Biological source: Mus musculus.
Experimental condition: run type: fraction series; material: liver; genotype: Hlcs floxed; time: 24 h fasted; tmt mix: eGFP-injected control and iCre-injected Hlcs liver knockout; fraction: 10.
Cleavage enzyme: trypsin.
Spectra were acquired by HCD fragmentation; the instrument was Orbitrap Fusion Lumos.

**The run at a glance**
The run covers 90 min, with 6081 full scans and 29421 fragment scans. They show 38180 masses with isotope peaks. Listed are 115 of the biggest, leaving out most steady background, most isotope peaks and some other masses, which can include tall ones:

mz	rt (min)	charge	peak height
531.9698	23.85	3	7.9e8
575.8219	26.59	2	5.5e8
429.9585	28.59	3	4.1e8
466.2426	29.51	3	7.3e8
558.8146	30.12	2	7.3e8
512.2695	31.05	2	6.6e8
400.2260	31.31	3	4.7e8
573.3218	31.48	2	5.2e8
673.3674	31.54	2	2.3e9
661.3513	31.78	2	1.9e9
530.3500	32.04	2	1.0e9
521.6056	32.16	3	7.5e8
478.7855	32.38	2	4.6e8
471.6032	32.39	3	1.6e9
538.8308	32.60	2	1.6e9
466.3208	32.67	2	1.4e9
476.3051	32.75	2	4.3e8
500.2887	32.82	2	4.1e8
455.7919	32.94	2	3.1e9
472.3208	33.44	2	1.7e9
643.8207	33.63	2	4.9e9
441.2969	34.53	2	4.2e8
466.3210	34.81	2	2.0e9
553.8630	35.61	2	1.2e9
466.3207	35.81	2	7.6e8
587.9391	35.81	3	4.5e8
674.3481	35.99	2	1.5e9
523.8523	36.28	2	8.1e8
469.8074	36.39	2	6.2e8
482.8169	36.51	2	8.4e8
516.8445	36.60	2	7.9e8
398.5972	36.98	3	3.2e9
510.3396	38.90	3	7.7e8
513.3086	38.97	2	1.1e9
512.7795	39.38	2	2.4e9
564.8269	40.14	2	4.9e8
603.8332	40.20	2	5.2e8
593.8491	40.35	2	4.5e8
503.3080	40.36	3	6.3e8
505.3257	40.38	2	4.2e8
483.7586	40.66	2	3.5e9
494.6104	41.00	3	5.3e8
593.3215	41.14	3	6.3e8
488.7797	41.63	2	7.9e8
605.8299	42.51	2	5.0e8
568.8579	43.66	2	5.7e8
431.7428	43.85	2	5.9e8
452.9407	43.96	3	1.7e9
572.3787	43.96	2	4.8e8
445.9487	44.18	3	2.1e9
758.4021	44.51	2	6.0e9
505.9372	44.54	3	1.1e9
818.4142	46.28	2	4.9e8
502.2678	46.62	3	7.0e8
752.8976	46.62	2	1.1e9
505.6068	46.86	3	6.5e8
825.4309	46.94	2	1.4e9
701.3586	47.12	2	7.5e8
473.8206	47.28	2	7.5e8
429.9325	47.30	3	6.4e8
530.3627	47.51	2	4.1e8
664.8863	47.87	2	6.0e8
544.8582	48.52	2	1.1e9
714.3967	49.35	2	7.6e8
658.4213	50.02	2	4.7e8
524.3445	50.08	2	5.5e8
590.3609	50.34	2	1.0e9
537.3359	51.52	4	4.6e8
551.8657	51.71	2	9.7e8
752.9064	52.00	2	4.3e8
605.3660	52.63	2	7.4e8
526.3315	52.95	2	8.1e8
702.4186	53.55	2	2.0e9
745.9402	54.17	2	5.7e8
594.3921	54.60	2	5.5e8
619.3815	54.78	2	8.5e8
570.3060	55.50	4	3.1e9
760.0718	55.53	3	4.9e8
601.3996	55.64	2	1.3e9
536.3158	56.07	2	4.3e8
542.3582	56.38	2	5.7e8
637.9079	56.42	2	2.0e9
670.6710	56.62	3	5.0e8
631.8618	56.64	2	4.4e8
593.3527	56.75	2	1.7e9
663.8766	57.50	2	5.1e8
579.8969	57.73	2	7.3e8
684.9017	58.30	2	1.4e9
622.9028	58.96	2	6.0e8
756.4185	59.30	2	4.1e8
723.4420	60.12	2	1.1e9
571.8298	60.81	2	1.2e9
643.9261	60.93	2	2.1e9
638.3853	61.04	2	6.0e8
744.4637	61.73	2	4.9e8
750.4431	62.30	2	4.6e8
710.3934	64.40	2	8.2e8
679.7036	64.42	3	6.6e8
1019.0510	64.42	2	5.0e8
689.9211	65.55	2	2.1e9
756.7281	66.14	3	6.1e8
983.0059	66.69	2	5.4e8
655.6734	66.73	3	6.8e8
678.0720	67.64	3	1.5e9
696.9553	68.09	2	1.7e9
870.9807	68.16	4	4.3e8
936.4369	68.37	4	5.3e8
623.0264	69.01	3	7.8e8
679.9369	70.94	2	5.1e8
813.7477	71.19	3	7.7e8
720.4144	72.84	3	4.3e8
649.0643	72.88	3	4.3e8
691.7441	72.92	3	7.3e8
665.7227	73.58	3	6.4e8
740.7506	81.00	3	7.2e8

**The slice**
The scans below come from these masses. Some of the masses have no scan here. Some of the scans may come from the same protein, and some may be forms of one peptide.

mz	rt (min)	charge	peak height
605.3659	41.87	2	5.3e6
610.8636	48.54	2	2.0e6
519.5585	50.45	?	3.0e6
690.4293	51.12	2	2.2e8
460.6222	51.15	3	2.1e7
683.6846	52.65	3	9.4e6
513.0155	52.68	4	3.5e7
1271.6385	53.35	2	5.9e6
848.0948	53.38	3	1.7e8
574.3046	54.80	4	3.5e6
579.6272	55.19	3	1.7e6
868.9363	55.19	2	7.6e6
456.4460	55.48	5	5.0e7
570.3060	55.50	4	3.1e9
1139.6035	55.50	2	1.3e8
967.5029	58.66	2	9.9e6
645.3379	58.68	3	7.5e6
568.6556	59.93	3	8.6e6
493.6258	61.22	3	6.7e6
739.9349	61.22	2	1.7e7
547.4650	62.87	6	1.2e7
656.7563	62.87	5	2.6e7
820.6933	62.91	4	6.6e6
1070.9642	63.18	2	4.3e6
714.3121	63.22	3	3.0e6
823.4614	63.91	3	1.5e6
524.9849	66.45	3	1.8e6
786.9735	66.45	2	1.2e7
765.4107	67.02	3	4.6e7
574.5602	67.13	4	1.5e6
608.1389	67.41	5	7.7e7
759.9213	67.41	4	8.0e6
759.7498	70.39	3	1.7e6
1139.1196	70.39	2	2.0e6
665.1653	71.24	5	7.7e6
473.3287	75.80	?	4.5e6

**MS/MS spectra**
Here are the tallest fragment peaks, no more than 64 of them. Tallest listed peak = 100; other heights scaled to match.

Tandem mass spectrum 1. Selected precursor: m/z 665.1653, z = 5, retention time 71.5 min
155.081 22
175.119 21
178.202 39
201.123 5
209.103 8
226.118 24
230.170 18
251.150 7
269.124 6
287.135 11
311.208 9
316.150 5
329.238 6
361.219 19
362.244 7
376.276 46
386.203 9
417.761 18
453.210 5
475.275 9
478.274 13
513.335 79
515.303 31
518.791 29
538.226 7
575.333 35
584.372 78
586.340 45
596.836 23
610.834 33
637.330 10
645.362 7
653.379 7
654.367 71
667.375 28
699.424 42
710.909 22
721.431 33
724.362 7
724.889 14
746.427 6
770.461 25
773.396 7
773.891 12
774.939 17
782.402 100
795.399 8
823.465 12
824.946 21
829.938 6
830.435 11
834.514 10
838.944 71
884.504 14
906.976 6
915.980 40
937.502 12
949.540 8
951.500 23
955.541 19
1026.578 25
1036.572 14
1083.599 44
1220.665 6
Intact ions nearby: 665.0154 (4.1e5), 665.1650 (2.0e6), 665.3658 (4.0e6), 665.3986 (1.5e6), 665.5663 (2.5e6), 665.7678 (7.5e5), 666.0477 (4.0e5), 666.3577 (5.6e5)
Best candidate: [TMT6plex]-VADALANAAGHLDDLPGALSALSDLHAHK[TMT6plex] (near certain, 99%)
Peak identities: 376.276 (y1); 513.335 (y2); 584.372 (y3); 721.431 (y4); 361.219 (y4(2+)); 834.514 (y5); 417.761 (y5(2+)); 949.540 (y6); 475.275 (y6(2+)); 1036.572 (y7); 518.791 (y7(2+)); 575.333 (y8(2+)); 654.367 (y10(2+)); 710.909 (y11(2+)); 746.427 (y12(2+)); 774.939 (y13(2+)); 823.465 (y14(2+)); 329.238 (b1); 515.303 (b3); 586.340 (b4); 699.424 (b5); 770.461 (b6); 884.504 (b7); 955.541 (b8); 1026.578 (b9); 1083.599 (b10); 1220.665 (b11); 610.834 (b11(2+)); 667.375 (b12(2+)); 724.889 (b13(2+)); 782.402 (b14(2+)); 838.944 (b15(2+)); 915.980 (b17(2+)); 951.500 (b18(2+)); 645.362 (y10-18(2+)); 773.396 (b14-18(2+)); 773.891 (b14-17(2+)); 829.938 (b15-18(2+)); 830.435 (b15-17(2+)); 906.976 (b17-18(2+)); 155.081 (internal PG); 201.123 (internal LS); 209.103 (internal HA); 226.118 (internal PGA); 251.150 (internal HL); 316.150 (internal LSD); 453.210 (internal SDLH); 230.170 (tag ion)

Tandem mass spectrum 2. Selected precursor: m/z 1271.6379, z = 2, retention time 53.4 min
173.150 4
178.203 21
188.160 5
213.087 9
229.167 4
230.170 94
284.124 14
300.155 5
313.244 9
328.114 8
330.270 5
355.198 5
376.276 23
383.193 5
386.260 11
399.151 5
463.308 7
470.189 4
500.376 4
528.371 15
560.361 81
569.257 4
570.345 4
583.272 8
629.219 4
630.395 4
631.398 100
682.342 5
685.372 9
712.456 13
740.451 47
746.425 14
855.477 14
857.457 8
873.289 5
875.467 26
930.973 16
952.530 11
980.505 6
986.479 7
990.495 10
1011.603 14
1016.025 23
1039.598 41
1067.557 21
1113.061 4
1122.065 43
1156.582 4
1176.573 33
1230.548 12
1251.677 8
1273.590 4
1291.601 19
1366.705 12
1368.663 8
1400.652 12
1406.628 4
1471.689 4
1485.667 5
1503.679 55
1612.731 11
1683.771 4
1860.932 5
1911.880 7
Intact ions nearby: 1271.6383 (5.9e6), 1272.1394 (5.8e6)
Best candidate: IADPDAVK[TMT6plex]PDDWDEDAPSK[TMT6plex] (near certain, 99%)
Peak identities: 376.276 (y1); 463.308 (y2); 560.361 (y3); 631.398 (y4); 746.425 (y5); 875.467 (y6); 990.495 (y7); 1176.573 (y8); 1291.601 (y9); 1406.628 (y10); 1503.679 (y11); 1860.932 (y12); 930.973 (y12(2+)); 980.505 (y13(2+)); 1016.025 (y14(2+)); 1122.065 (y16(2+)); 300.155 (b3); 583.272 (b6); 682.342 (b7); 1039.598 (b8); 1251.677 (b10); 1366.705 (b11); 1911.880 (b15); 857.457 (y6-18); 1273.590 (y9-18); 1485.667 (y11-18); 1113.061 (y16-18(2+)); 1011.603 (a8); 213.087 (internal DP); 284.124 (internal ADP); 328.114 (internal DPD); 383.193 (internal PDAV); 399.151 (internal ADPD); 528.371 (internal AVK[TMT6plex]); 570.345 (internal K[TMT6plex]PD); 629.219 (internal PDDWD); 685.372 (internal K[TMT6plex]PDD); 740.451 (internal PDAVK[TMT6plex]); 230.170 (tag ion)

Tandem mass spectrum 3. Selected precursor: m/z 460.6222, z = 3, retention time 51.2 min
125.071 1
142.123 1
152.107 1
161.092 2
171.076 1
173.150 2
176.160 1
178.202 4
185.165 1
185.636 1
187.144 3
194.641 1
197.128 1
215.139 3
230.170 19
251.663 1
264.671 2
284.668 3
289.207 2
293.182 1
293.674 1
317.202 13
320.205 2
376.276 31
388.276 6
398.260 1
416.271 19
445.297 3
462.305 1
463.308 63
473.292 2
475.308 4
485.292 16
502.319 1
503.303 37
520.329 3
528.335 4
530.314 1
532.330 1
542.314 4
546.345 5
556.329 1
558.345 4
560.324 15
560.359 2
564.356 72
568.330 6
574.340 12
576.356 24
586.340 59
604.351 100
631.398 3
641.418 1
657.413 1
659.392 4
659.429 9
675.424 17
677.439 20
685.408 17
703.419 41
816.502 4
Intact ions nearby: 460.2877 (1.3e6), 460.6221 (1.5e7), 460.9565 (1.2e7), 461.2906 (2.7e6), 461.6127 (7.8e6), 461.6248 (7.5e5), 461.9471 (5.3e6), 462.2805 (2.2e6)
Best candidate: [TMT6plex]-SVSTVLTSK[TMT6plex] (near certain, 99%)
Peak identities: 376.276 (y1); 463.308 (y2); 564.356 (y3); 677.439 (y4); 532.330 (y8(2+)); 317.202 (b1); 416.271 (b2); 503.303 (b3); 604.351 (b4); 703.419 (b5); 816.502 (b6); 445.297 (y2-18); 546.345 (y3-18); 659.429 (y4-18); 398.260 (b2-18); 485.292 (b3-18); 586.340 (b4-18); 685.408 (b5-18); 289.207 (a1); 388.276 (a2); 475.308 (a3); 576.356 (a4); 675.424 (a5); 187.144 (internal LT-28); 197.128 (internal LT-18); 215.139 (internal LT); 230.170 (tag ion)

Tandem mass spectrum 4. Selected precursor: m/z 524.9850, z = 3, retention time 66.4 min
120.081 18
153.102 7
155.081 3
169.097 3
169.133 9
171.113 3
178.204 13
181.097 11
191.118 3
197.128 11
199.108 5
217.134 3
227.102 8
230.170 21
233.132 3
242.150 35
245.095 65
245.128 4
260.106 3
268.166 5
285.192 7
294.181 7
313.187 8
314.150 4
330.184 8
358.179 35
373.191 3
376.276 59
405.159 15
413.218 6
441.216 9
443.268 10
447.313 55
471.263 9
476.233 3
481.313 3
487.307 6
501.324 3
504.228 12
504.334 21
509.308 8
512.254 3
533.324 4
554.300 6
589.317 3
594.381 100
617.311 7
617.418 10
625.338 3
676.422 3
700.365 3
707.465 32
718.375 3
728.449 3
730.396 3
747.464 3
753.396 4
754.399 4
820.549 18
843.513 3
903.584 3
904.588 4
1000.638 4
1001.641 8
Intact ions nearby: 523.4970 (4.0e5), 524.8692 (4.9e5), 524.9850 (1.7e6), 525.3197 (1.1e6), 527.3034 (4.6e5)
Best candidate: AGLAPVPM[Oxidation]IIFAK[TMT6plex] (very likely, 95%)
Peak identities: 376.276 (y1); 447.313 (y2); 594.381 (y3); 707.465 (y4); 820.549 (y5); 242.150 (b3); 313.187 (b4); 509.308 (b6); 753.396 (b8); 903.584 (y6-64); 1000.638 (y7-64); 285.192 (a4); 481.313 (a6); 169.097 (internal AP); 169.133 (internal PV-28); 171.113 (internal GL); 197.128 (internal PV); 245.095 (internal PM[Oxidation]); 268.166 (internal APV); 294.181 (internal PVP); 358.179 (internal PM[Oxidation]I); 441.216 (internal PVPM[Oxidation]); 471.263 (internal PM[Oxidation]II); 554.300 (internal PVPM[Oxidation]I); 120.081 (Imm-F); 230.170 (tag ion)

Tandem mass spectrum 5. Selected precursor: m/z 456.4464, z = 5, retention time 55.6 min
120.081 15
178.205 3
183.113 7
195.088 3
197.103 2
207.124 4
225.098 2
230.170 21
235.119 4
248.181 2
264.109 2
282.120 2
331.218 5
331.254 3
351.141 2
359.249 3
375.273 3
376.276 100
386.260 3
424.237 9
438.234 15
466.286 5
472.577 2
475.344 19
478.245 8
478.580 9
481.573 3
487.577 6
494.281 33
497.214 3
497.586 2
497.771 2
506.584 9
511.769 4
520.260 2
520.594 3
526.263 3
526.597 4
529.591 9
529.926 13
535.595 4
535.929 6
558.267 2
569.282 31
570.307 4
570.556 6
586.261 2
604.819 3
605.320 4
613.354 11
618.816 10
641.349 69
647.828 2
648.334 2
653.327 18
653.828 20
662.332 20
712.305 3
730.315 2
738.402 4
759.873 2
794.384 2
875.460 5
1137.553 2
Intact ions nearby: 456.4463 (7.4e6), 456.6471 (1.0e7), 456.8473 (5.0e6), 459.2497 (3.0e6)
Best candidate: [TMT6plex]-TYFPHFDVSHGSAQVK[TMT6plex] (near certain, 99%)
Peak identities: 376.276 (y1); 475.344 (y2); 331.218 (b1); 494.281 (b2); 641.349 (b3); 738.402 (b4); 875.460 (b5); 438.234 (b5(2+)); 511.769 (b6(2+)); 1137.553 (b7); 569.282 (b7(2+)); 618.816 (b8(2+)); 662.332 (b9(2+)); 487.577 (b10(3+)); 506.584 (b11(3+)); 535.595 (b12(3+)); 359.249 (y1-17); 653.327 (b9-18(2+)); 466.286 (a2); 613.354 (a3); 570.307 (precursor(4+)); 195.088 (internal HG); 197.103 (internal SH-28); 207.124 (internal PH-28); 225.098 (internal SH); 235.119 (internal PH); 264.109 (internal SHG-18); 282.120 (internal SHG); 497.214 (internal PHFD); 120.081 (Imm-F); 230.170 (tag ion); 535.929 (b12(3+) 13C); 570.556 (precursor(4+) 13C); 653.828 (b9-18(2+) 13C)

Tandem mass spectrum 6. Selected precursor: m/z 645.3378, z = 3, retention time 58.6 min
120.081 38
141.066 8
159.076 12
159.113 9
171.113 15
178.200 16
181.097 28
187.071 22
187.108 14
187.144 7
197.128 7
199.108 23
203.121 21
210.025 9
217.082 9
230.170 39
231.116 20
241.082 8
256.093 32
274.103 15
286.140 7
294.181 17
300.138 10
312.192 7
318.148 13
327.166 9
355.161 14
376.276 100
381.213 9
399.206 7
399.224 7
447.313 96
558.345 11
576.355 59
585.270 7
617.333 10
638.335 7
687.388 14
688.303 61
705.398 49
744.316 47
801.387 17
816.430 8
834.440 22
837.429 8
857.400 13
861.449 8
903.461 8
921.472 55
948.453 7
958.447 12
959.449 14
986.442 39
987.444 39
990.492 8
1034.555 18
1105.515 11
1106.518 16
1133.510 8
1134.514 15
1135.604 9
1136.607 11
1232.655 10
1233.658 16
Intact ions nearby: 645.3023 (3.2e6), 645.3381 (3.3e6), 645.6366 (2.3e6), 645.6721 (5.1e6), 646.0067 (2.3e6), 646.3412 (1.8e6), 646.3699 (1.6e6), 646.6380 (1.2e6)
Best candidate: GESVMVVPTLSEEEAK[TMT6plex] (near certain, 99%)
Peak identities: 376.276 (y1); 447.313 (y2); 576.355 (y3); 705.398 (y4); 834.440 (y5); 921.472 (y6); 1034.555 (y7); 1135.604 (y8); 1232.655 (y9); 187.071 (b2); 274.103 (b3); 558.345 (y3-18); 687.388 (y4-18); 816.430 (y5-18); 903.461 (y6-18); 256.093 (b3-18); 355.161 (b4-18); 585.270 (b6-18); 159.076 (a2); 159.113 (internal SV-28); 171.113 (internal PT-28); 181.097 (internal PT-18); 187.108 (internal SV); 197.128 (internal VP); 199.108 (internal PT); 203.121 (internal VM-28); 217.082 (internal ES); 231.116 (internal VM); 294.181 (internal PTL-18); 300.138 (internal SVM-18); 312.192 (internal PTL); 318.148 (internal SVM); 399.224 (internal PTLS); 230.170 (tag ion); 1136.607 (y8 13C)

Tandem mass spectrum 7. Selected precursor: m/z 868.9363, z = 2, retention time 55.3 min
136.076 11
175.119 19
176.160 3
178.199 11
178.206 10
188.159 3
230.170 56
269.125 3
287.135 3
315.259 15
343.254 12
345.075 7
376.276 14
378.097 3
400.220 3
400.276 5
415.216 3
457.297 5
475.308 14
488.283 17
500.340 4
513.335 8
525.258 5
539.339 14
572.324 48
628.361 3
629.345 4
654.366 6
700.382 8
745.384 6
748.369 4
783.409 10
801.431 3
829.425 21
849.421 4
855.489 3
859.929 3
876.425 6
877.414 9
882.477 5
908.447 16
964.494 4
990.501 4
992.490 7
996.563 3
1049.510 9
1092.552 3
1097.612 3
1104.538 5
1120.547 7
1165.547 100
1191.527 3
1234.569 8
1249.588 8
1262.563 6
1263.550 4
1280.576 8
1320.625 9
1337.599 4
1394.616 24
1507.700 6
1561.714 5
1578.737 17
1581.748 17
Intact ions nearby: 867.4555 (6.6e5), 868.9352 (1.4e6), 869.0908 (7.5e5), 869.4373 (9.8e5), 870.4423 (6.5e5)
Best candidate: [TMT6plex]-IGGDGAEYGAEALER (near certain, 99%)
Peak identities: 175.119 (y1); 488.283 (y4); 745.384 (y7); 908.447 (y8); 1165.547 (y11); 1280.576 (y12); 1337.599 (y13); 1394.616 (y14); 343.254 (b1); 400.276 (b2); 457.297 (b3); 572.324 (b4); 629.345 (b5); 700.382 (b6); 829.425 (b7); 992.490 (b8); 1049.510 (b9); 1120.547 (b10); 1249.588 (b11); 1320.625 (b12); 287.135 (y2-17); 400.220 (y3-17); 1262.563 (y12-18); 1263.550 (y12-17); 315.259 (a1); 801.431 (a7); 964.494 (a8); 1092.552 (a10); 859.929 (precursor-18(2+)); 136.076 (Imm-Y); 230.170 (tag ion)

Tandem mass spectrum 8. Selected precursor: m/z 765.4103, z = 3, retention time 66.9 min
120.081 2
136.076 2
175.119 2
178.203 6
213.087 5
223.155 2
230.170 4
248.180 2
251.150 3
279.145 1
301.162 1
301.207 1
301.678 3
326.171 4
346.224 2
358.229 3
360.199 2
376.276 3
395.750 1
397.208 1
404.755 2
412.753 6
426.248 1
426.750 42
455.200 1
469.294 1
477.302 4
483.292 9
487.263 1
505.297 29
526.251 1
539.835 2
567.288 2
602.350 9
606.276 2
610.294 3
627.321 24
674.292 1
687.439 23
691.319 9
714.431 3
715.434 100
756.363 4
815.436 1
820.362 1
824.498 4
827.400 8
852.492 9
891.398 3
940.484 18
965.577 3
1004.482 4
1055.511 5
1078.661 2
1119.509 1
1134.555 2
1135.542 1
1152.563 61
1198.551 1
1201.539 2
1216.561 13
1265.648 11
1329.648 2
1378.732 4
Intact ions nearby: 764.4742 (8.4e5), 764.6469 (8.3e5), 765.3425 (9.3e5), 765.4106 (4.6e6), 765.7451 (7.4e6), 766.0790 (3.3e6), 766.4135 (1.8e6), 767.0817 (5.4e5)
Best candidate: [TMT6plex]-AGFPIHLLPDIAEPGSM[Oxidation]AGR (near certain, 99%)
Peak identities: 175.119 (y1); 691.319 (y7); 820.362 (y8); 891.398 (y9); 1004.482 (y10); 1119.509 (y11); 1216.561 (y12); 1329.648 (y13); 301.207 (b1); 358.229 (b2); 505.297 (b3); 602.350 (b4); 715.434 (b5); 852.492 (b6); 426.750 (b6(2+)); 965.577 (b7); 483.292 (b7(2+)); 1078.661 (b8); 539.835 (b8(2+)); 627.321 (y7-64); 674.292 (y7-17); 756.363 (y8-64); 827.400 (y9-64); 940.484 (y10-64); 1055.511 (y11-64); 1152.563 (y12-64); 1198.551 (y12-18); 1265.648 (y13-64); 1378.732 (y14-64); 477.302 (a3); 687.439 (a5); 824.498 (a6); 213.087 (internal PD); 223.155 (internal IH-28); 251.150 (internal IH); 326.171 (internal LPD); 397.208 (internal PDIA); 526.251 (internal PDIAE); 120.081 (Imm-F); 230.170 (tag ion)

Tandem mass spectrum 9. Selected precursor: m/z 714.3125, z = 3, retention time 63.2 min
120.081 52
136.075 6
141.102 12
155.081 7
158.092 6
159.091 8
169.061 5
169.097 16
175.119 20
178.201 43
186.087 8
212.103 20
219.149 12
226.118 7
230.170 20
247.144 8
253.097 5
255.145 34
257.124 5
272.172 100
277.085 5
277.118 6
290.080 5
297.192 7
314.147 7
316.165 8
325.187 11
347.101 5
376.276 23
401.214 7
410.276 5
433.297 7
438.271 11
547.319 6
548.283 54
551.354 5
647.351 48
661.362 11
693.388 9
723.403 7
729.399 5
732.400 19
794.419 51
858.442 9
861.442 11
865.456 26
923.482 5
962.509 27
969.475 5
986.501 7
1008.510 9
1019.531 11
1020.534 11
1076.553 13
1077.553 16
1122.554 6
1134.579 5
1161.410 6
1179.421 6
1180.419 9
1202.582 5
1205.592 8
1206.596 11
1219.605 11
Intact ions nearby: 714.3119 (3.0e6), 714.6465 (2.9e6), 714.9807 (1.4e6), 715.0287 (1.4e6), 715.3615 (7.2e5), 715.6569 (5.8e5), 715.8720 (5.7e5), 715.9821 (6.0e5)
Best candidate: AGQGC[Carbamidomethyl]EWM[Oxidation]EGGPAFVFEPR (very likely, 95%)
Peak identities: 175.119 (y1); 272.172 (y2); 401.214 (y3); 548.283 (y4); 647.351 (y5); 794.419 (y6); 865.456 (y7); 962.509 (y8); 1019.531 (y9); 1076.553 (y10); 1205.592 (y11); 257.124 (b3); 314.147 (b4); 1179.421 (b11); 158.092 (y1-17); 255.145 (y2-17); 1161.410 (b11-18); 141.102 (internal PA-28); 155.081 (internal GP); 169.097 (internal PA); 186.087 (internal GQ); 212.103 (internal GGP); 219.149 (internal FV-28); 226.118 (internal GPA); 247.144 (internal FV); 277.085 (internal M[Oxidation]E); 277.118 (internal FE); 290.080 (internal C[Carbamidomethyl]E); 316.165 (internal PAF); 347.101 (internal GC[Carbamidomethyl]E); 120.081 (Imm-F); 159.091 (Imm-W); 1020.534 (y9 13C); 1077.553 (y10 13C); 1206.596 (y11 13C)

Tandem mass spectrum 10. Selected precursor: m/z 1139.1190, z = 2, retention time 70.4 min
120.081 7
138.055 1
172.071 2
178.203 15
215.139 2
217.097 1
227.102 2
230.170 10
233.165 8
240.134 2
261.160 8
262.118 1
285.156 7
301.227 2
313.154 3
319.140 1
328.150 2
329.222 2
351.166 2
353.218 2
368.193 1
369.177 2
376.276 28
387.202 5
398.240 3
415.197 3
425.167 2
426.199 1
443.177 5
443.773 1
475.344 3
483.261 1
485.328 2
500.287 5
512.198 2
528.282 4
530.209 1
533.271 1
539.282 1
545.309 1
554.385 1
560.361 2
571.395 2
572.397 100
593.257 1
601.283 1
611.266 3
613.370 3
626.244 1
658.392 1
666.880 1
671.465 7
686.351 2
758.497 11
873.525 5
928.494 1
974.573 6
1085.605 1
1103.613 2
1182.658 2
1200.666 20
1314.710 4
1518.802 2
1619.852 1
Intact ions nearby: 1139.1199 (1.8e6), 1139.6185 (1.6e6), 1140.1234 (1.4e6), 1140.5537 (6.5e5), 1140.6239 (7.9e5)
Best candidate: FLLGNLTGFNPETDSVPVK[TMT6plex] (near certain, 99%)
Peak identities: 376.276 (y1); 475.344 (y2); 572.397 (y3); 671.465 (y4); 758.497 (y5); 873.525 (y6); 974.573 (y7); 1103.613 (y8); 1200.666 (y9); 1314.710 (y10); 1518.802 (y12); 1619.852 (y13); 261.160 (b2); 545.309 (b5); 658.392 (b6); 554.385 (y3-18); 1085.605 (y8-18); 1182.658 (y9-18); 528.282 (b5-17); 233.165 (a2); 172.071 (internal GN); 215.139 (internal LT); 227.102 (internal PE); 262.118 (internal FN); 285.156 (internal LGN); 319.140 (internal GFN); 328.150 (internal PET); 398.240 (internal LLGN); 443.177 (internal PETD); 530.209 (internal PETDS); 120.081 (Imm-F); 230.170 (tag ion)

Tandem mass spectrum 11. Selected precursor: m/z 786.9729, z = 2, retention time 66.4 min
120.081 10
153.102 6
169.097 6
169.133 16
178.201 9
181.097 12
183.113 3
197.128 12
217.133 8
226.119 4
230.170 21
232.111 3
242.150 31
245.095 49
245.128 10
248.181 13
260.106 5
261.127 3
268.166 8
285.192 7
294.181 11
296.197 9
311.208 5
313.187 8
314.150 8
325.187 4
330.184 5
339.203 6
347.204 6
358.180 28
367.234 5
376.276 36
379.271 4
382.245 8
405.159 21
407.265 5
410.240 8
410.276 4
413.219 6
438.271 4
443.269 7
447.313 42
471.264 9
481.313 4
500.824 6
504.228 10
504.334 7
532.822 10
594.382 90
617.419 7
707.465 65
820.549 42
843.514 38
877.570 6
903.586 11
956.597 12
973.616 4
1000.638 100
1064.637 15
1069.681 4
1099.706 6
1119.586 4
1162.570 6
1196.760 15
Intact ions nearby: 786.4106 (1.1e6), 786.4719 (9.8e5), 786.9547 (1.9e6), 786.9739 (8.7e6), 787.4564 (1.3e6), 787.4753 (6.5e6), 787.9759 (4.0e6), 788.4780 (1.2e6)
The same neutral mass as scan 4, in a different charge state and at about the same time. The peaks in common include scan 4's b3, b4, y1, y2, y3, y4 and y5.
Best candidate: AGLAPVPM[Oxidation]IIFAK[TMT6plex] (near certain, 98%)
Peak identities: 376.276 (y1); 447.313 (y2); 594.382 (y3); 707.465 (y4); 820.549 (y5); 1064.637 (y7); 532.822 (y7(2+)); 242.150 (b3); 313.187 (b4); 410.240 (b5); 903.586 (y6-64); 1000.638 (y7-64); 500.824 (y7-64(2+)); 1099.706 (y8-64); 1196.760 (y9-64); 285.192 (a4); 382.245 (a5); 268.166 (internal APV); 294.181 (internal PVP); 339.203 (internal GLAP); 358.180 (internal PM[Oxidation]I); 471.264 (internal PM[Oxidation]II); 120.081 (Imm-F); 230.170 (tag ion)

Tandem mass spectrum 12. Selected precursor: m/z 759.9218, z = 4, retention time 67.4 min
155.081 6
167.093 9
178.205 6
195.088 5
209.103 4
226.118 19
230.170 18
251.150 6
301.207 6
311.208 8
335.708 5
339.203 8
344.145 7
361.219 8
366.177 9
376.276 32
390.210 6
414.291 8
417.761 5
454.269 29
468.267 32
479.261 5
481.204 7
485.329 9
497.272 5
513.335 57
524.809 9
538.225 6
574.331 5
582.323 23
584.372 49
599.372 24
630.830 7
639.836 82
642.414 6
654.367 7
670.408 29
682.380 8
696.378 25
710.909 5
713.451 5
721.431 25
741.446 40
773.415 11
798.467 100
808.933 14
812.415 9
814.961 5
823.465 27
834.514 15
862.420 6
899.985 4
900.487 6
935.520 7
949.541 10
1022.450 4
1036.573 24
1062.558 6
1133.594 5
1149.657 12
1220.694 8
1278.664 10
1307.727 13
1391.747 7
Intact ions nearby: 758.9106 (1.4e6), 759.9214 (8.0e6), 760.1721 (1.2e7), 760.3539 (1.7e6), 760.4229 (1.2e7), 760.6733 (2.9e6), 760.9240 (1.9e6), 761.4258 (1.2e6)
Against scan 1, this peptide measures about 285.13 Da lighter. Shared peaks include scan 1's y4(2+), y5, y5(2+), y6, y7, y10(2+), y11(2+) and y14(2+). Moved by the same mass: scan 1's b4 to 301.207 (b1 here), b5 to 414.291 (b2 here), b6 to 485.329 (b3 here), b7 to 599.372 (b4 here), b8 to 670.408 (b5 here).
Best candidate: [TMT6plex]-ALANAAGHLDDLPGALSALSDLHAHK[TMT6plex] (near certain, 99%)
Peak identities: 376.276 (y1); 513.335 (y2); 584.372 (y3); 721.431 (y4); 361.219 (y4(2+)); 834.514 (y5); 417.761 (y5(2+)); 949.541 (y6); 1036.573 (y7); 1149.657 (y8); 1220.694 (y9); 1307.727 (y10); 654.367 (y10(2+)); 710.909 (y11(2+)); 823.465 (y14(2+)); 301.207 (b1); 414.291 (b2); 485.329 (b3); 599.372 (b4); 670.408 (b5); 741.446 (b6); 798.467 (b7); 935.520 (b8); 468.267 (b8(2+)); 524.809 (b9(2+)); 582.323 (b10(2+)); 1278.664 (b11); 639.836 (b11(2+)); 1391.747 (b12); 696.378 (b12(2+)); 773.415 (b14(2+)); 808.933 (b15(2+)); 630.830 (b11-18(2+)); 899.985 (b17-18(2+)); 642.414 (a5); 713.451 (a6); 155.081 (internal PG); 167.093 (internal GH-28); 195.088 (internal GH); 209.103 (internal HA); 226.118 (internal PGA); 251.150 (internal HL); 339.203 (internal LPGA); 344.145 (internal LDD); 366.177 (internal HLD); 481.204 (internal HLDD); 497.272 (internal PGALSA); 230.170 (tag ion); 900.487 (b17-18(2+) 13C)

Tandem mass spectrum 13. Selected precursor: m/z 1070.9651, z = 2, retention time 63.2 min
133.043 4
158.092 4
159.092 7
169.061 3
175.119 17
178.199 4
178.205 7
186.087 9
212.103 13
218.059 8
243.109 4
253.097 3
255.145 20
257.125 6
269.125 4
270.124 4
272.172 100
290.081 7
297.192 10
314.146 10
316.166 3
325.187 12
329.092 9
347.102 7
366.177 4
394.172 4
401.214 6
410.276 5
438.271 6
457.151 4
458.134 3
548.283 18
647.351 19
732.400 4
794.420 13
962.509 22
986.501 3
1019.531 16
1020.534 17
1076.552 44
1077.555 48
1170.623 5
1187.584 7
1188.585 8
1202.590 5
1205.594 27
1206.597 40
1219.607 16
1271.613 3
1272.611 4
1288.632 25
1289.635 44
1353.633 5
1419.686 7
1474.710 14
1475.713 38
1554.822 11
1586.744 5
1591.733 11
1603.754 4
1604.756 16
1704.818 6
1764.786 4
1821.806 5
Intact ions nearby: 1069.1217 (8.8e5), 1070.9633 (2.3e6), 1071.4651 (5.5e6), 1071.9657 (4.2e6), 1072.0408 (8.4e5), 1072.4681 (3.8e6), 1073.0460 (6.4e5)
Same neutral mass as scan 9, in a different charge state and at about the same time. Recurring here: scan 9's y3, y4, y5, y6, y8, y9, y10 and y11.
Best candidate: AGQGC[Carbamidomethyl]EWM[Oxidation]EGGPAFVFEPR (near certain, 98%)
Peak identities: 175.119 (y1); 272.172 (y2); 401.214 (y3); 548.283 (y4); 647.351 (y5); 794.420 (y6); 962.509 (y8); 1019.531 (y9); 1076.552 (y10); 1205.594 (y11); 257.125 (b3); 314.146 (b4); 158.092 (y1-17); 255.145 (y2-17); 1187.584 (y11-18); 1288.632 (y12-64); 1474.710 (y13-64); 1603.754 (y14-64); 457.151 (b5-17); 186.087 (internal GQ); 212.103 (internal GGP); 218.059 (internal GC[Carbamidomethyl]); 243.109 (internal GQG); 290.081 (internal C[Carbamidomethyl]E); 316.166 (internal PAF); 329.092 (internal GC[Carbamidomethyl]E-18); 347.102 (internal GC[Carbamidomethyl]E); 133.043 (Imm-C(cam)); 159.092 (Imm-W); 1020.534 (y9 13C); 1077.555 (y10 13C); 1188.585 (y11-18 13C)

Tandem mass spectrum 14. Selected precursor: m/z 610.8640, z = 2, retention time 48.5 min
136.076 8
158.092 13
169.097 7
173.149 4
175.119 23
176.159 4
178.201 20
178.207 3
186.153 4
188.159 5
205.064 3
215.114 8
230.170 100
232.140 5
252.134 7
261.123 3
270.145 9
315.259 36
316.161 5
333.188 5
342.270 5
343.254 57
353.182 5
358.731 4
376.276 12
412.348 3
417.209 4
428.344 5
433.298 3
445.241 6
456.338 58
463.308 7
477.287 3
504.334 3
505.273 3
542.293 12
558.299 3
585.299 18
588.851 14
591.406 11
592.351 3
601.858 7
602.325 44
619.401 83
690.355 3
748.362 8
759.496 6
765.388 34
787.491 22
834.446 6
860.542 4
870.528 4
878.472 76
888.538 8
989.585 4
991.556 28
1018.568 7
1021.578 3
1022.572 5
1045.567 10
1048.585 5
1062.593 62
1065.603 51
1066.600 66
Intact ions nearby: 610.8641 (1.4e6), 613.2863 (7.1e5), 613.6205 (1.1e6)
Best candidate: [TMT6plex]-ILYPATTGR (near certain, 99%)
Peak identities: 175.119 (y1); 232.140 (y2); 333.188 (y3); 505.273 (y5); 602.325 (y6); 765.388 (y7); 878.472 (y8); 343.254 (b1); 456.338 (b2); 619.401 (b3); 787.491 (b5); 888.538 (b6); 989.585 (b7); 158.092 (y1-17); 215.114 (y2-17); 316.161 (y3-17); 417.209 (y4-17); 585.299 (y6-17); 748.362 (y7-17); 870.528 (b6-18); 315.259 (a1); 428.344 (a2); 591.406 (a3); 759.496 (a5); 860.542 (a6); 601.858 (precursor-18(2+)); 169.097 (internal PA); 252.134 (internal PAT-18); 261.123 (internal YP); 270.145 (internal PAT); 445.241 (internal LYPA); 136.076 (Imm-Y); 230.170 (tag ion)

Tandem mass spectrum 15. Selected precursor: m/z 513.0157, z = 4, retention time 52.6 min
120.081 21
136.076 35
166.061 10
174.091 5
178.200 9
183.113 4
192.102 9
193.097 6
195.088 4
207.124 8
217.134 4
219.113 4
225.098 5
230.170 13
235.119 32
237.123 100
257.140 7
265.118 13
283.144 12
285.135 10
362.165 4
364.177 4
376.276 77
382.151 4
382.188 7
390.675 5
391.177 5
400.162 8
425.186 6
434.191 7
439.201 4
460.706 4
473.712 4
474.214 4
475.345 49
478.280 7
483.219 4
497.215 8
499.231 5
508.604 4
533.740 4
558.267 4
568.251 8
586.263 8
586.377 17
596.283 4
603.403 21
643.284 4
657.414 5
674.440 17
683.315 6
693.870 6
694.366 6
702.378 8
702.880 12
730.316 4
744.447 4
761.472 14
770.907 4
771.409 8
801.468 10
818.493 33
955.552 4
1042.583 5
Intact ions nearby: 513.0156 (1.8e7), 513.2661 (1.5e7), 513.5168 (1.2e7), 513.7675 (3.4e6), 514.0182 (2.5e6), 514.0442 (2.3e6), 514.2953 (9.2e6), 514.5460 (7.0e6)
Compared with scan 5, this peptide measures about 229.16 Da lighter. The peaks in common include that scan's y1 and y2. Shifted by that mass: that scan's b2 to 265.118.
Best candidate: TYFPHFDVSHGSAQVK[TMT6plex] (near certain, 99%)
Peak identities: 376.276 (y1); 475.345 (y2); 603.403 (y3); 674.440 (y4); 761.472 (y5); 818.493 (y6); 955.552 (y7); 478.280 (y7(2+)); 1042.583 (y8); 702.378 (y11(2+)); 770.907 (y12(2+)); 265.118 (b2); 586.377 (y3-17); 657.414 (y4-17); 744.447 (y5-17); 801.468 (y6-17); 693.870 (y11-17(2+)); 237.123 (a2); 195.088 (internal HG); 207.124 (internal PH-28); 225.098 (internal SH); 235.119 (internal PH); 257.140 (internal HF-28); 285.135 (internal HF); 382.188 (internal FPH); 400.162 (internal HFD); 497.215 (internal PHFD); 499.231 (internal HFDV); 596.283 (internal PHFDV); 683.315 (internal PHFDVS); 120.081 (Imm-F); 136.076 (Imm-Y); 230.170 (tag ion); 694.366 (y11-17(2+) 13C); 702.880 (y11(2+) 13C)

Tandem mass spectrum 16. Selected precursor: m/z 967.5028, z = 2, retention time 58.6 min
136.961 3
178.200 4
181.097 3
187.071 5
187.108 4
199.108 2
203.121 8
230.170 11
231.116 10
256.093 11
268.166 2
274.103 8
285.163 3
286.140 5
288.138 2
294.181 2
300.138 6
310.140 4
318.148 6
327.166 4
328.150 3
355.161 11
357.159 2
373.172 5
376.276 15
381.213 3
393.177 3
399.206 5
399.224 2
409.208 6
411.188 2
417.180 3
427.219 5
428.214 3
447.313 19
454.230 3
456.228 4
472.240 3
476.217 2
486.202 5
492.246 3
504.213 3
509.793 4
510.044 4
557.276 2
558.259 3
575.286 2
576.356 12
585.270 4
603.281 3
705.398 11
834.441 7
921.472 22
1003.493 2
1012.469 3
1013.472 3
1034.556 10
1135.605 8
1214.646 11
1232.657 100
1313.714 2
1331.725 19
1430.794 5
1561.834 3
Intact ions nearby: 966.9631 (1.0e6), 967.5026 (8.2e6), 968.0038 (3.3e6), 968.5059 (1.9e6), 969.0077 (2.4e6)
The same neutral mass as scan 6, at another charge and at about the same time. Shared peaks include scan 6's y2, y3, y4, y5, y6, y7, y8 and y9.
Best candidate: GESVMVVPTLSEEEAK[TMT6plex] (near certain, 99%)
Peak identities: 376.276 (y1); 447.313 (y2); 576.356 (y3); 705.398 (y4); 834.441 (y5); 921.472 (y6); 1034.556 (y7); 1135.605 (y8); 1232.657 (y9); 1331.725 (y10); 1430.794 (y11); 1561.834 (y12); 187.071 (b2); 274.103 (b3); 373.172 (b4); 504.213 (b5); 603.281 (b6); 1214.646 (y9-18); 1313.714 (y10-18); 256.093 (b3-18); 355.161 (b4-18); 486.202 (b5-18); 585.270 (b6-18); 476.217 (a5); 575.286 (a6); 181.097 (internal PT-18); 187.108 (internal SV); 199.108 (internal PT); 203.121 (internal VM-28); 231.116 (internal VM); 300.138 (internal SVM-18); 318.148 (internal SVM); 399.224 (internal PTLS); 230.170 (tag ion)

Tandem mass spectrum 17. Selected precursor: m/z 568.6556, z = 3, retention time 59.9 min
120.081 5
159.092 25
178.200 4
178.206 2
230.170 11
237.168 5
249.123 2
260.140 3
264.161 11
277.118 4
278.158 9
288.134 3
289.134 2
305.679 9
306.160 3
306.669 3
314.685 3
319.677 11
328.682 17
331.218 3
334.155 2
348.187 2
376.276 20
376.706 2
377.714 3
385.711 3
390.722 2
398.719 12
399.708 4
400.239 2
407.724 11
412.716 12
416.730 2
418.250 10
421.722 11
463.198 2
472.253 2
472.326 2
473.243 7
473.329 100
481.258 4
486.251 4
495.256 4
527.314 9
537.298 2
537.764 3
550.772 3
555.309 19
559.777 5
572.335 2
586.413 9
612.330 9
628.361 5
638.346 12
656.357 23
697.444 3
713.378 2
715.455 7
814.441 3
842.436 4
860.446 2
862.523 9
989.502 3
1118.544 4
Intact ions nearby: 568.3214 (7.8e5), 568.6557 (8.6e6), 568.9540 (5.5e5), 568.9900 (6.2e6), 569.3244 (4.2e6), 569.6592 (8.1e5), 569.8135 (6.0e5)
Best candidate: [TMT6plex]-TSHTWFEIPK[TMT6plex] (near certain, 99%)
Peak identities: 376.276 (y1); 473.329 (y2); 237.168 (y2(2+)); 586.413 (y3); 715.455 (y4); 862.523 (y5); 331.218 (b1); 418.250 (b2); 555.309 (b3); 278.158 (b3(2+)); 656.357 (b4); 328.682 (b4(2+)); 842.436 (b5); 421.722 (b5(2+)); 989.502 (b6); 495.256 (b6(2+)); 1118.544 (b7); 559.777 (b7(2+)); 697.444 (y4-18); 400.239 (b2-18); 537.298 (b3-18); 638.346 (b4-18); 319.677 (b4-18(2+)); 412.716 (b5-18(2+)); 486.251 (b6-18(2+)); 550.772 (b7-18(2+)); 527.314 (a3); 628.361 (a4); 814.441 (a5); 249.123 (internal FE-28); 260.140 (internal TW-28); 277.118 (internal FE); 288.134 (internal TW); 306.160 (internal WF-28); 334.155 (internal WF); 463.198 (internal WFE); 120.081 (Imm-F); 159.092 (Imm-W); 230.170 (tag ion)

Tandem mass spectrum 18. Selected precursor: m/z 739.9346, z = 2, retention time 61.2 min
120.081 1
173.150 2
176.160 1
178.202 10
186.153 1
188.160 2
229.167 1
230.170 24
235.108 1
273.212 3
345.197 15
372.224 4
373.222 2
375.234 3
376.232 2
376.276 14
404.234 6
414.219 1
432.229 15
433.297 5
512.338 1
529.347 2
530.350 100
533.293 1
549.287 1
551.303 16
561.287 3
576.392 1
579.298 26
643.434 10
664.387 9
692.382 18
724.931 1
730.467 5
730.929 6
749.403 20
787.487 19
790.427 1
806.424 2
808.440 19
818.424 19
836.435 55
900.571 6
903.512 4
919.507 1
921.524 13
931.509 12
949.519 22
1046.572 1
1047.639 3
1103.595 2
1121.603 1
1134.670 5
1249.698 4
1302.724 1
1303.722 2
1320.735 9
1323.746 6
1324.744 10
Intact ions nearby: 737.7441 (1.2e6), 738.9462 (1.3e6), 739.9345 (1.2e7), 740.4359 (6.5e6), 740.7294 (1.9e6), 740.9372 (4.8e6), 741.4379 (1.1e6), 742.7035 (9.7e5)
Best candidate: [TMT6plex]-DSFLGSIPGK[TMT6plex] (near certain, 99%)
Peak identities: 376.276 (y1); 433.297 (y2); 530.350 (y3); 643.434 (y4); 730.467 (y5); 787.487 (y6); 900.571 (y7); 1047.639 (y8); 1134.670 (y9); 345.197 (b1); 432.229 (b2); 579.298 (b3); 692.382 (b4); 749.403 (b5); 836.435 (b6); 949.519 (b7); 1046.572 (b8); 1103.595 (b9); 512.338 (y3-18); 414.219 (b2-18); 561.287 (b3-18); 818.424 (b6-18); 931.509 (b7-18); 404.234 (a2); 551.303 (a3); 664.387 (a4); 808.440 (a6); 921.524 (a7); 730.929 (precursor-18(2+)); 235.108 (internal SF); 120.081 (Imm-F); 230.170 (tag ion)

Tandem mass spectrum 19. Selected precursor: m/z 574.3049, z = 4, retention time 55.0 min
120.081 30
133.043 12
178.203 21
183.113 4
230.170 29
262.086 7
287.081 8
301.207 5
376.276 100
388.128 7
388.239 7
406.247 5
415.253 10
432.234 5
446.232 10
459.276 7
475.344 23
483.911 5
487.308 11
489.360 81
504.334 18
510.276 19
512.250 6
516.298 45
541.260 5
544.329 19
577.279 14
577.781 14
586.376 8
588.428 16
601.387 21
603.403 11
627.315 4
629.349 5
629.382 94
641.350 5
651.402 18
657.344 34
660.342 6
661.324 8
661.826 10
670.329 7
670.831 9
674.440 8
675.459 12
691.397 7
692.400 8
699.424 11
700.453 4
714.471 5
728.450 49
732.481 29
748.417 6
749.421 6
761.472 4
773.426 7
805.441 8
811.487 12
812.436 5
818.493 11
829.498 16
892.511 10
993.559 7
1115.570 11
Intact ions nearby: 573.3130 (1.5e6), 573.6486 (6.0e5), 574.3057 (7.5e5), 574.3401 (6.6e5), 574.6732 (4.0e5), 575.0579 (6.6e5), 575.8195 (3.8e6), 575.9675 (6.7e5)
Best candidate: no reliable match

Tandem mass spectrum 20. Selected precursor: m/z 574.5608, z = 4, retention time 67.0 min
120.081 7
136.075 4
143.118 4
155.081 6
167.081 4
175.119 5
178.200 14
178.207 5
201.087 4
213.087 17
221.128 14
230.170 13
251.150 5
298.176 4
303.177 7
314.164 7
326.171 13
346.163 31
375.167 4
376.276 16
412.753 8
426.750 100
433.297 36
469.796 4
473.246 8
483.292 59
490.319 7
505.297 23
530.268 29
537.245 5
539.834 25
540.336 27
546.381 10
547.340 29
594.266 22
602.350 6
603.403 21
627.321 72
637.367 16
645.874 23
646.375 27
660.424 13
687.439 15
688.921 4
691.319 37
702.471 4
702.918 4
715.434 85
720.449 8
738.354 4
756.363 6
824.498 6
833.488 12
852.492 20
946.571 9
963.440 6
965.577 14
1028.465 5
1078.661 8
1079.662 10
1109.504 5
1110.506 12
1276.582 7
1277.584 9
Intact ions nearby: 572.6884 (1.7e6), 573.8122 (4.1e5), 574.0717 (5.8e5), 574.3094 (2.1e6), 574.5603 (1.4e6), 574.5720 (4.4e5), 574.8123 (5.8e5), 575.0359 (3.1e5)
Best candidate: [TMT6plex]-AGFPIHLLPDIAEPGSM[Oxidation]AGR with an M+1 precursor (near certain, 99%)
Peak identities: 175.119 (y1); 303.177 (y3); 537.245 (y5); 594.266 (y6); 691.319 (y7); 346.163 (y7(2+)); 505.297 (b3); 602.350 (b4); 715.434 (b5); 852.492 (b6); 426.750 (b6(2+)); 965.577 (b7); 483.292 (b7(2+)); 1078.661 (b8); 539.834 (b8(2+)); 645.874 (b10(2+)); 473.246 (y5-64); 530.268 (y6-64); 627.321 (y7-64); 314.164 (y7-64(2+)); 756.363 (y8-64); 687.439 (a5); 824.498 (a6); 155.081 (internal PG); 201.087 (internal AE); 213.087 (internal PD); 251.150 (internal IH); 326.171 (internal LPD); 120.081 (Imm-F); 230.170 (tag ion); 540.336 (b8(2+) 13C); 646.375 (b10(2+) 13C); 1079.662 (b8 13C)

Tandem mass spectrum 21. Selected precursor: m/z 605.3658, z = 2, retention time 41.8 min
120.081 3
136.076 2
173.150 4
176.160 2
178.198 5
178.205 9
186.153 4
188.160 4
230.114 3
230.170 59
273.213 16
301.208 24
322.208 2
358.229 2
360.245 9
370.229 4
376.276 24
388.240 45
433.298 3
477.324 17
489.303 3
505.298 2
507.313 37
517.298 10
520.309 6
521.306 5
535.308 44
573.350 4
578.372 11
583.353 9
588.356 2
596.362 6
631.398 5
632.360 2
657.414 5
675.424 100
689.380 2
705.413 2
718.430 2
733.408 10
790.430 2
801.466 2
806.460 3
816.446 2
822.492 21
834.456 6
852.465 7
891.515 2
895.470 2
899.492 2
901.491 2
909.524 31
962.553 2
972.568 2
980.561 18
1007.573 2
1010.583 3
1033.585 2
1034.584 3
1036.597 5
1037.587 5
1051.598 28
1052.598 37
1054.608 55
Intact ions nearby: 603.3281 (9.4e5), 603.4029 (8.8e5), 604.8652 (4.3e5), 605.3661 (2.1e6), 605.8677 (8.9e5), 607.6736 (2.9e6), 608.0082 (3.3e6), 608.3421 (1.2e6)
Best candidate: [TMT6plex]-ASFPTTK[TMT6plex] (near certain, 99%)
Peak identities: 376.276 (y1); 477.324 (y2); 578.372 (y3); 675.424 (y4); 822.492 (y5); 909.524 (y6); 301.208 (b1); 388.240 (b2); 535.308 (b3); 632.360 (b4); 733.408 (b5); 834.456 (b6); 657.414 (y4-18); 891.515 (y6-18); 370.229 (b2-18); 517.298 (b3-18); 816.446 (b6-18); 273.213 (a1); 360.245 (a2); 507.313 (a3); 705.413 (a5); 806.460 (a6); 596.362 (precursor-18(2+)); 120.081 (Imm-F); 230.170 (tag ion)

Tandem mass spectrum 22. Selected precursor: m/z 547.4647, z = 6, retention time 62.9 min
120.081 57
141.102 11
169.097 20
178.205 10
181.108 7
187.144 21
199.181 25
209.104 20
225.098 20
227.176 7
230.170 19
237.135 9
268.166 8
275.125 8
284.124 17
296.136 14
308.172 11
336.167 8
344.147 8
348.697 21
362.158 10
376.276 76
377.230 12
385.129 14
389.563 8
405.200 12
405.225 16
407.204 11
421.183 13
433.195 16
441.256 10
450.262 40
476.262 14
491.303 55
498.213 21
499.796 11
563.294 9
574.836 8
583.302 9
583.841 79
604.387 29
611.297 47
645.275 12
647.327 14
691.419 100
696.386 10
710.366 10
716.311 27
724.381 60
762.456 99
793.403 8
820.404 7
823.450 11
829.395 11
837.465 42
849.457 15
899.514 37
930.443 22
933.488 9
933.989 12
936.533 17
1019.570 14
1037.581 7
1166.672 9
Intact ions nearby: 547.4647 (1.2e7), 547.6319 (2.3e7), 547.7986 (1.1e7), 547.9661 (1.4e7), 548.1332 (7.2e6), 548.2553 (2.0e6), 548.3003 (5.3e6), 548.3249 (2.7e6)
Best candidate: LLSHC[Carbamidomethyl]LLVTLASHHPADFTPAVHASLDK[TMT6plex] (near certain, 99%)
Peak identities: 376.276 (y1); 491.303 (y2); 604.387 (y3); 691.419 (y4); 762.456 (y5); 899.514 (y6); 450.262 (y6(2+)); 499.796 (y7(2+)); 1166.672 (y9); 583.841 (y9(2+)); 389.563 (y9(3+)); 849.457 (y14(2+)); 227.176 (b2); 611.297 (b5); 724.381 (b6); 837.465 (b7); 936.533 (b8); 1037.581 (b9); 933.488 (b17(2+)); 441.256 (y6-18(2+)); 574.836 (y9-18(2+)); 1019.570 (b9-18); 199.181 (a2); 583.302 (a5); 696.386 (a6); 141.102 (internal PA-28); 169.097 (internal PA); 181.108 (internal HA-28); 209.104 (internal HA); 225.098 (internal SH); 237.135 (internal VH); 268.166 (internal PAV); 275.125 (internal HH); 284.124 (internal PAD); 296.136 (internal ASH); 308.172 (internal AVH); 344.147 (internal SHH-18); 362.158 (internal SHH); 385.129 (internal SHC[Carbamidomethyl]); 405.225 (internal PAVH); 421.183 (internal HPAD); 433.195 (internal ASHH); 476.262 (internal PAVHA); 498.213 (internal LSHC[Carbamidomethyl]); 563.294 (internal PAVHAS); 120.081 (Imm-F); 230.170 (tag ion); 933.989 (b17(2+) 13C)

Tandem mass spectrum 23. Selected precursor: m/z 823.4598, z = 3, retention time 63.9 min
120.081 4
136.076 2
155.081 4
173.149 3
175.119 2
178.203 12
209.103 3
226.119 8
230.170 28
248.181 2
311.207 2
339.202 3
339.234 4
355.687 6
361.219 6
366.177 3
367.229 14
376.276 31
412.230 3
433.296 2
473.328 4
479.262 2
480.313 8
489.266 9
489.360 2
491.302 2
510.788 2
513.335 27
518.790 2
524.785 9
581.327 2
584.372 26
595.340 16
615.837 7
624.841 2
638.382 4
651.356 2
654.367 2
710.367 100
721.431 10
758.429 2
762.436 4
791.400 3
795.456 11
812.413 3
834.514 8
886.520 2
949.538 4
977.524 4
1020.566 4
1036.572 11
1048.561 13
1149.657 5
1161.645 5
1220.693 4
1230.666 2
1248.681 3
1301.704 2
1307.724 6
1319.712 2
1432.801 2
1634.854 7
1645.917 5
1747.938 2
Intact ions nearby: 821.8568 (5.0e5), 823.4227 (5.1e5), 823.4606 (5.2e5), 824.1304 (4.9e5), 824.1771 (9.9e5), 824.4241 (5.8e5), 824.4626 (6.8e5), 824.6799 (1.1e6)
Against scan 12, this peptide measures about 568.30 Da lighter. Shared peaks include scan 12's y4(2+), y5, y6, y7, y8, y9, y10 and y10(2+). Moved by the same mass, divided by the ion's charge: scan 12's b8 to 367.229 (b1 here), b11 to 710.367 (b4 here), b11(2+) to 355.687 (b4(2+) here), b12(2+) to 412.230 (b5(2+) here), b14(2+) to 489.266 (b7(2+) here).
Best candidate: [TMT6plex]-HLDDLPGALSALSDLHAHK[TMT6plex] (near certain, 99%)
Peak identities: 376.276 (y1); 513.335 (y2); 584.372 (y3); 721.431 (y4); 361.219 (y4(2+)); 834.514 (y5); 949.538 (y6); 1036.572 (y7); 518.790 (y7(2+)); 1149.657 (y8); 1220.693 (y9); 1307.724 (y10); 654.367 (y10(2+)); 1645.917 (y14); 367.229 (b1); 480.313 (b2); 595.340 (b3); 710.367 (b4); 355.687 (b4(2+)); 412.230 (b5(2+)); 977.524 (b7); 489.266 (b7(2+)); 1048.561 (b8); 524.785 (b8(2+)); 1161.645 (b9); 581.327 (b9(2+)); 1248.681 (b10); 624.841 (b10(2+)); 1319.712 (b11); 1432.801 (b12); 1634.854 (b14); 1747.938 (b15); 1230.666 (b10-18); 615.837 (b10-18(2+)); 1301.704 (b11-18); 651.356 (b11-18(2+)); 339.234 (a1); 1020.566 (a8); 155.081 (internal PG); 209.103 (internal HA); 226.119 (internal PGA); 339.202 (internal LPGA); 366.177 (internal DLH); 230.170 (tag ion)

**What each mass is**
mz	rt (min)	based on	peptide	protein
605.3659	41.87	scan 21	[TMT6plex]-ASFPTTK[TMT6plex]	Hba (or a close relative)
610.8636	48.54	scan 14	[TMT6plex]-ILYPATTGR	Prdx6
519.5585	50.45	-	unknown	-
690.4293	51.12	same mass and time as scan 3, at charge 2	[TMT6plex]-SVSTVLTSK[TMT6plex]	Hba (or a close relative)
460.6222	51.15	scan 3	[TMT6plex]-SVSTVLTSK[TMT6plex]	Hba (or a close relative)
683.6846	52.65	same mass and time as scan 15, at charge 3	TYFPHFDVSHGSAQVK[TMT6plex]	Hba (or a close relative)
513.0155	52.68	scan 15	TYFPHFDVSHGSAQVK[TMT6plex]	Hba (or a close relative)
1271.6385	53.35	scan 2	IADPDAVK[TMT6plex]PDDWDEDAPSK[TMT6plex]	Canx
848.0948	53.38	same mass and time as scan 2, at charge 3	IADPDAVK[TMT6plex]PDDWDEDAPSK[TMT6plex]	Canx
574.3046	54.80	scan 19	unknown	-
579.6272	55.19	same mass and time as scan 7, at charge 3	[TMT6plex]-IGGDGAEYGAEALER	a variant or close relative of Hba
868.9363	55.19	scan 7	[TMT6plex]-IGGDGAEYGAEALER	a variant or close relative of Hba
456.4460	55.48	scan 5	[TMT6plex]-TYFPHFDVSHGSAQVK[TMT6plex]	Hba (or a close relative)
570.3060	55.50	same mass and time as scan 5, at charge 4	[TMT6plex]-TYFPHFDVSHGSAQVK[TMT6plex]	Hba (or a close relative)
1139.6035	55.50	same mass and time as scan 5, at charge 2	[TMT6plex]-TYFPHFDVSHGSAQVK[TMT6plex]	Hba (or a close relative)
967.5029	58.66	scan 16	GESVMVVPTLSEEEAK[TMT6plex]	Prdx6
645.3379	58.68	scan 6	GESVMVVPTLSEEEAK[TMT6plex]	Prdx6
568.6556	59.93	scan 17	[TMT6plex]-TSHTWFEIPK[TMT6plex]	Shpk
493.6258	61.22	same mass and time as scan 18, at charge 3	[TMT6plex]-DSFLGSIPGK[TMT6plex]	Iars2
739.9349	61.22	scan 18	[TMT6plex]-DSFLGSIPGK[TMT6plex]	Iars2
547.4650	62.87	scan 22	LLSHC[Carbamidomethyl]LLVTLASHHPADFTPAVHASLDK[TMT6plex]	Hba (or a close relative)
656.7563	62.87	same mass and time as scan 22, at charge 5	LLSHC[Carbamidomethyl]LLVTLASHHPADFTPAVHASLDK[TMT6plex]	Hba (or a close relative)
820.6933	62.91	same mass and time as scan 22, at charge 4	LLSHC[Carbamidomethyl]LLVTLASHHPADFTPAVHASLDK[TMT6plex]	Hba (or a close relative)
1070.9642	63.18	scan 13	AGQGC[Carbamidomethyl]EWM[Oxidation]EGGPAFVFEPR	Shpk
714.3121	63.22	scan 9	AGQGC[Carbamidomethyl]EWM[Oxidation]EGGPAFVFEPR	Shpk
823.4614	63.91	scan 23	[TMT6plex]-HLDDLPGALSALSDLHAHK[TMT6plex]	Hba (or a close relative)
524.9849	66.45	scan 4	AGLAPVPM[Oxidation]IIFAK[TMT6plex]	Urod
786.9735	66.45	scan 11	AGLAPVPM[Oxidation]IIFAK[TMT6plex]	Urod
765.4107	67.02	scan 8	[TMT6plex]-AGFPIHLLPDIAEPGSM[Oxidation]AGR	Shpk
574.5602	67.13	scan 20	[TMT6plex]-AGFPIHLLPDIAEPGSM[Oxidation]AGR with an M+1 precursor	Shpk
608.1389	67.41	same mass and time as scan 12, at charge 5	[TMT6plex]-ALANAAGHLDDLPGALSALSDLHAHK[TMT6plex]	a variant or close relative of Hba
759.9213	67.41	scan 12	[TMT6plex]-ALANAAGHLDDLPGALSALSDLHAHK[TMT6plex]	a variant or close relative of Hba
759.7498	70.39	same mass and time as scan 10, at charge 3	FLLGNLTGFNPETDSVPVK[TMT6plex]	Iars2
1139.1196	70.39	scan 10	FLLGNLTGFNPETDSVPVK[TMT6plex]	Iars2
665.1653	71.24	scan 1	[TMT6plex]-VADALANAAGHLDDLPGALSALSDLHAHK[TMT6plex]	a variant or close relative of Hba
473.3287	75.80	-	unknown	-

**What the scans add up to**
- Scans 1, 3, 5, 7, 12, 15, 21, 22 and 23: 8 peptides of Hemoglobin subunit alpha (Hba, P01942) or of its close relatives.
- Scans 6, 14 and 16: 2 peptides of Peroxiredoxin-6 (Prdx6, O08709). These scans cover residues 147-155 and 184-199 of its 224 residues.
- Scans 8, 9, 13, 17 and 20: 3 peptides of Sedoheptulokinase (Shpk, Q9D5J6). These scans cover residues 99-117 and 218-247 of its 476 residues.
- Scans 10 and 18: 2 peptides of Isoleucine--tRNA ligase, mitochondrial (Iars2, Q8BIJ6). These scans cover residues 732-750 and 887-896 of its 1012 residues.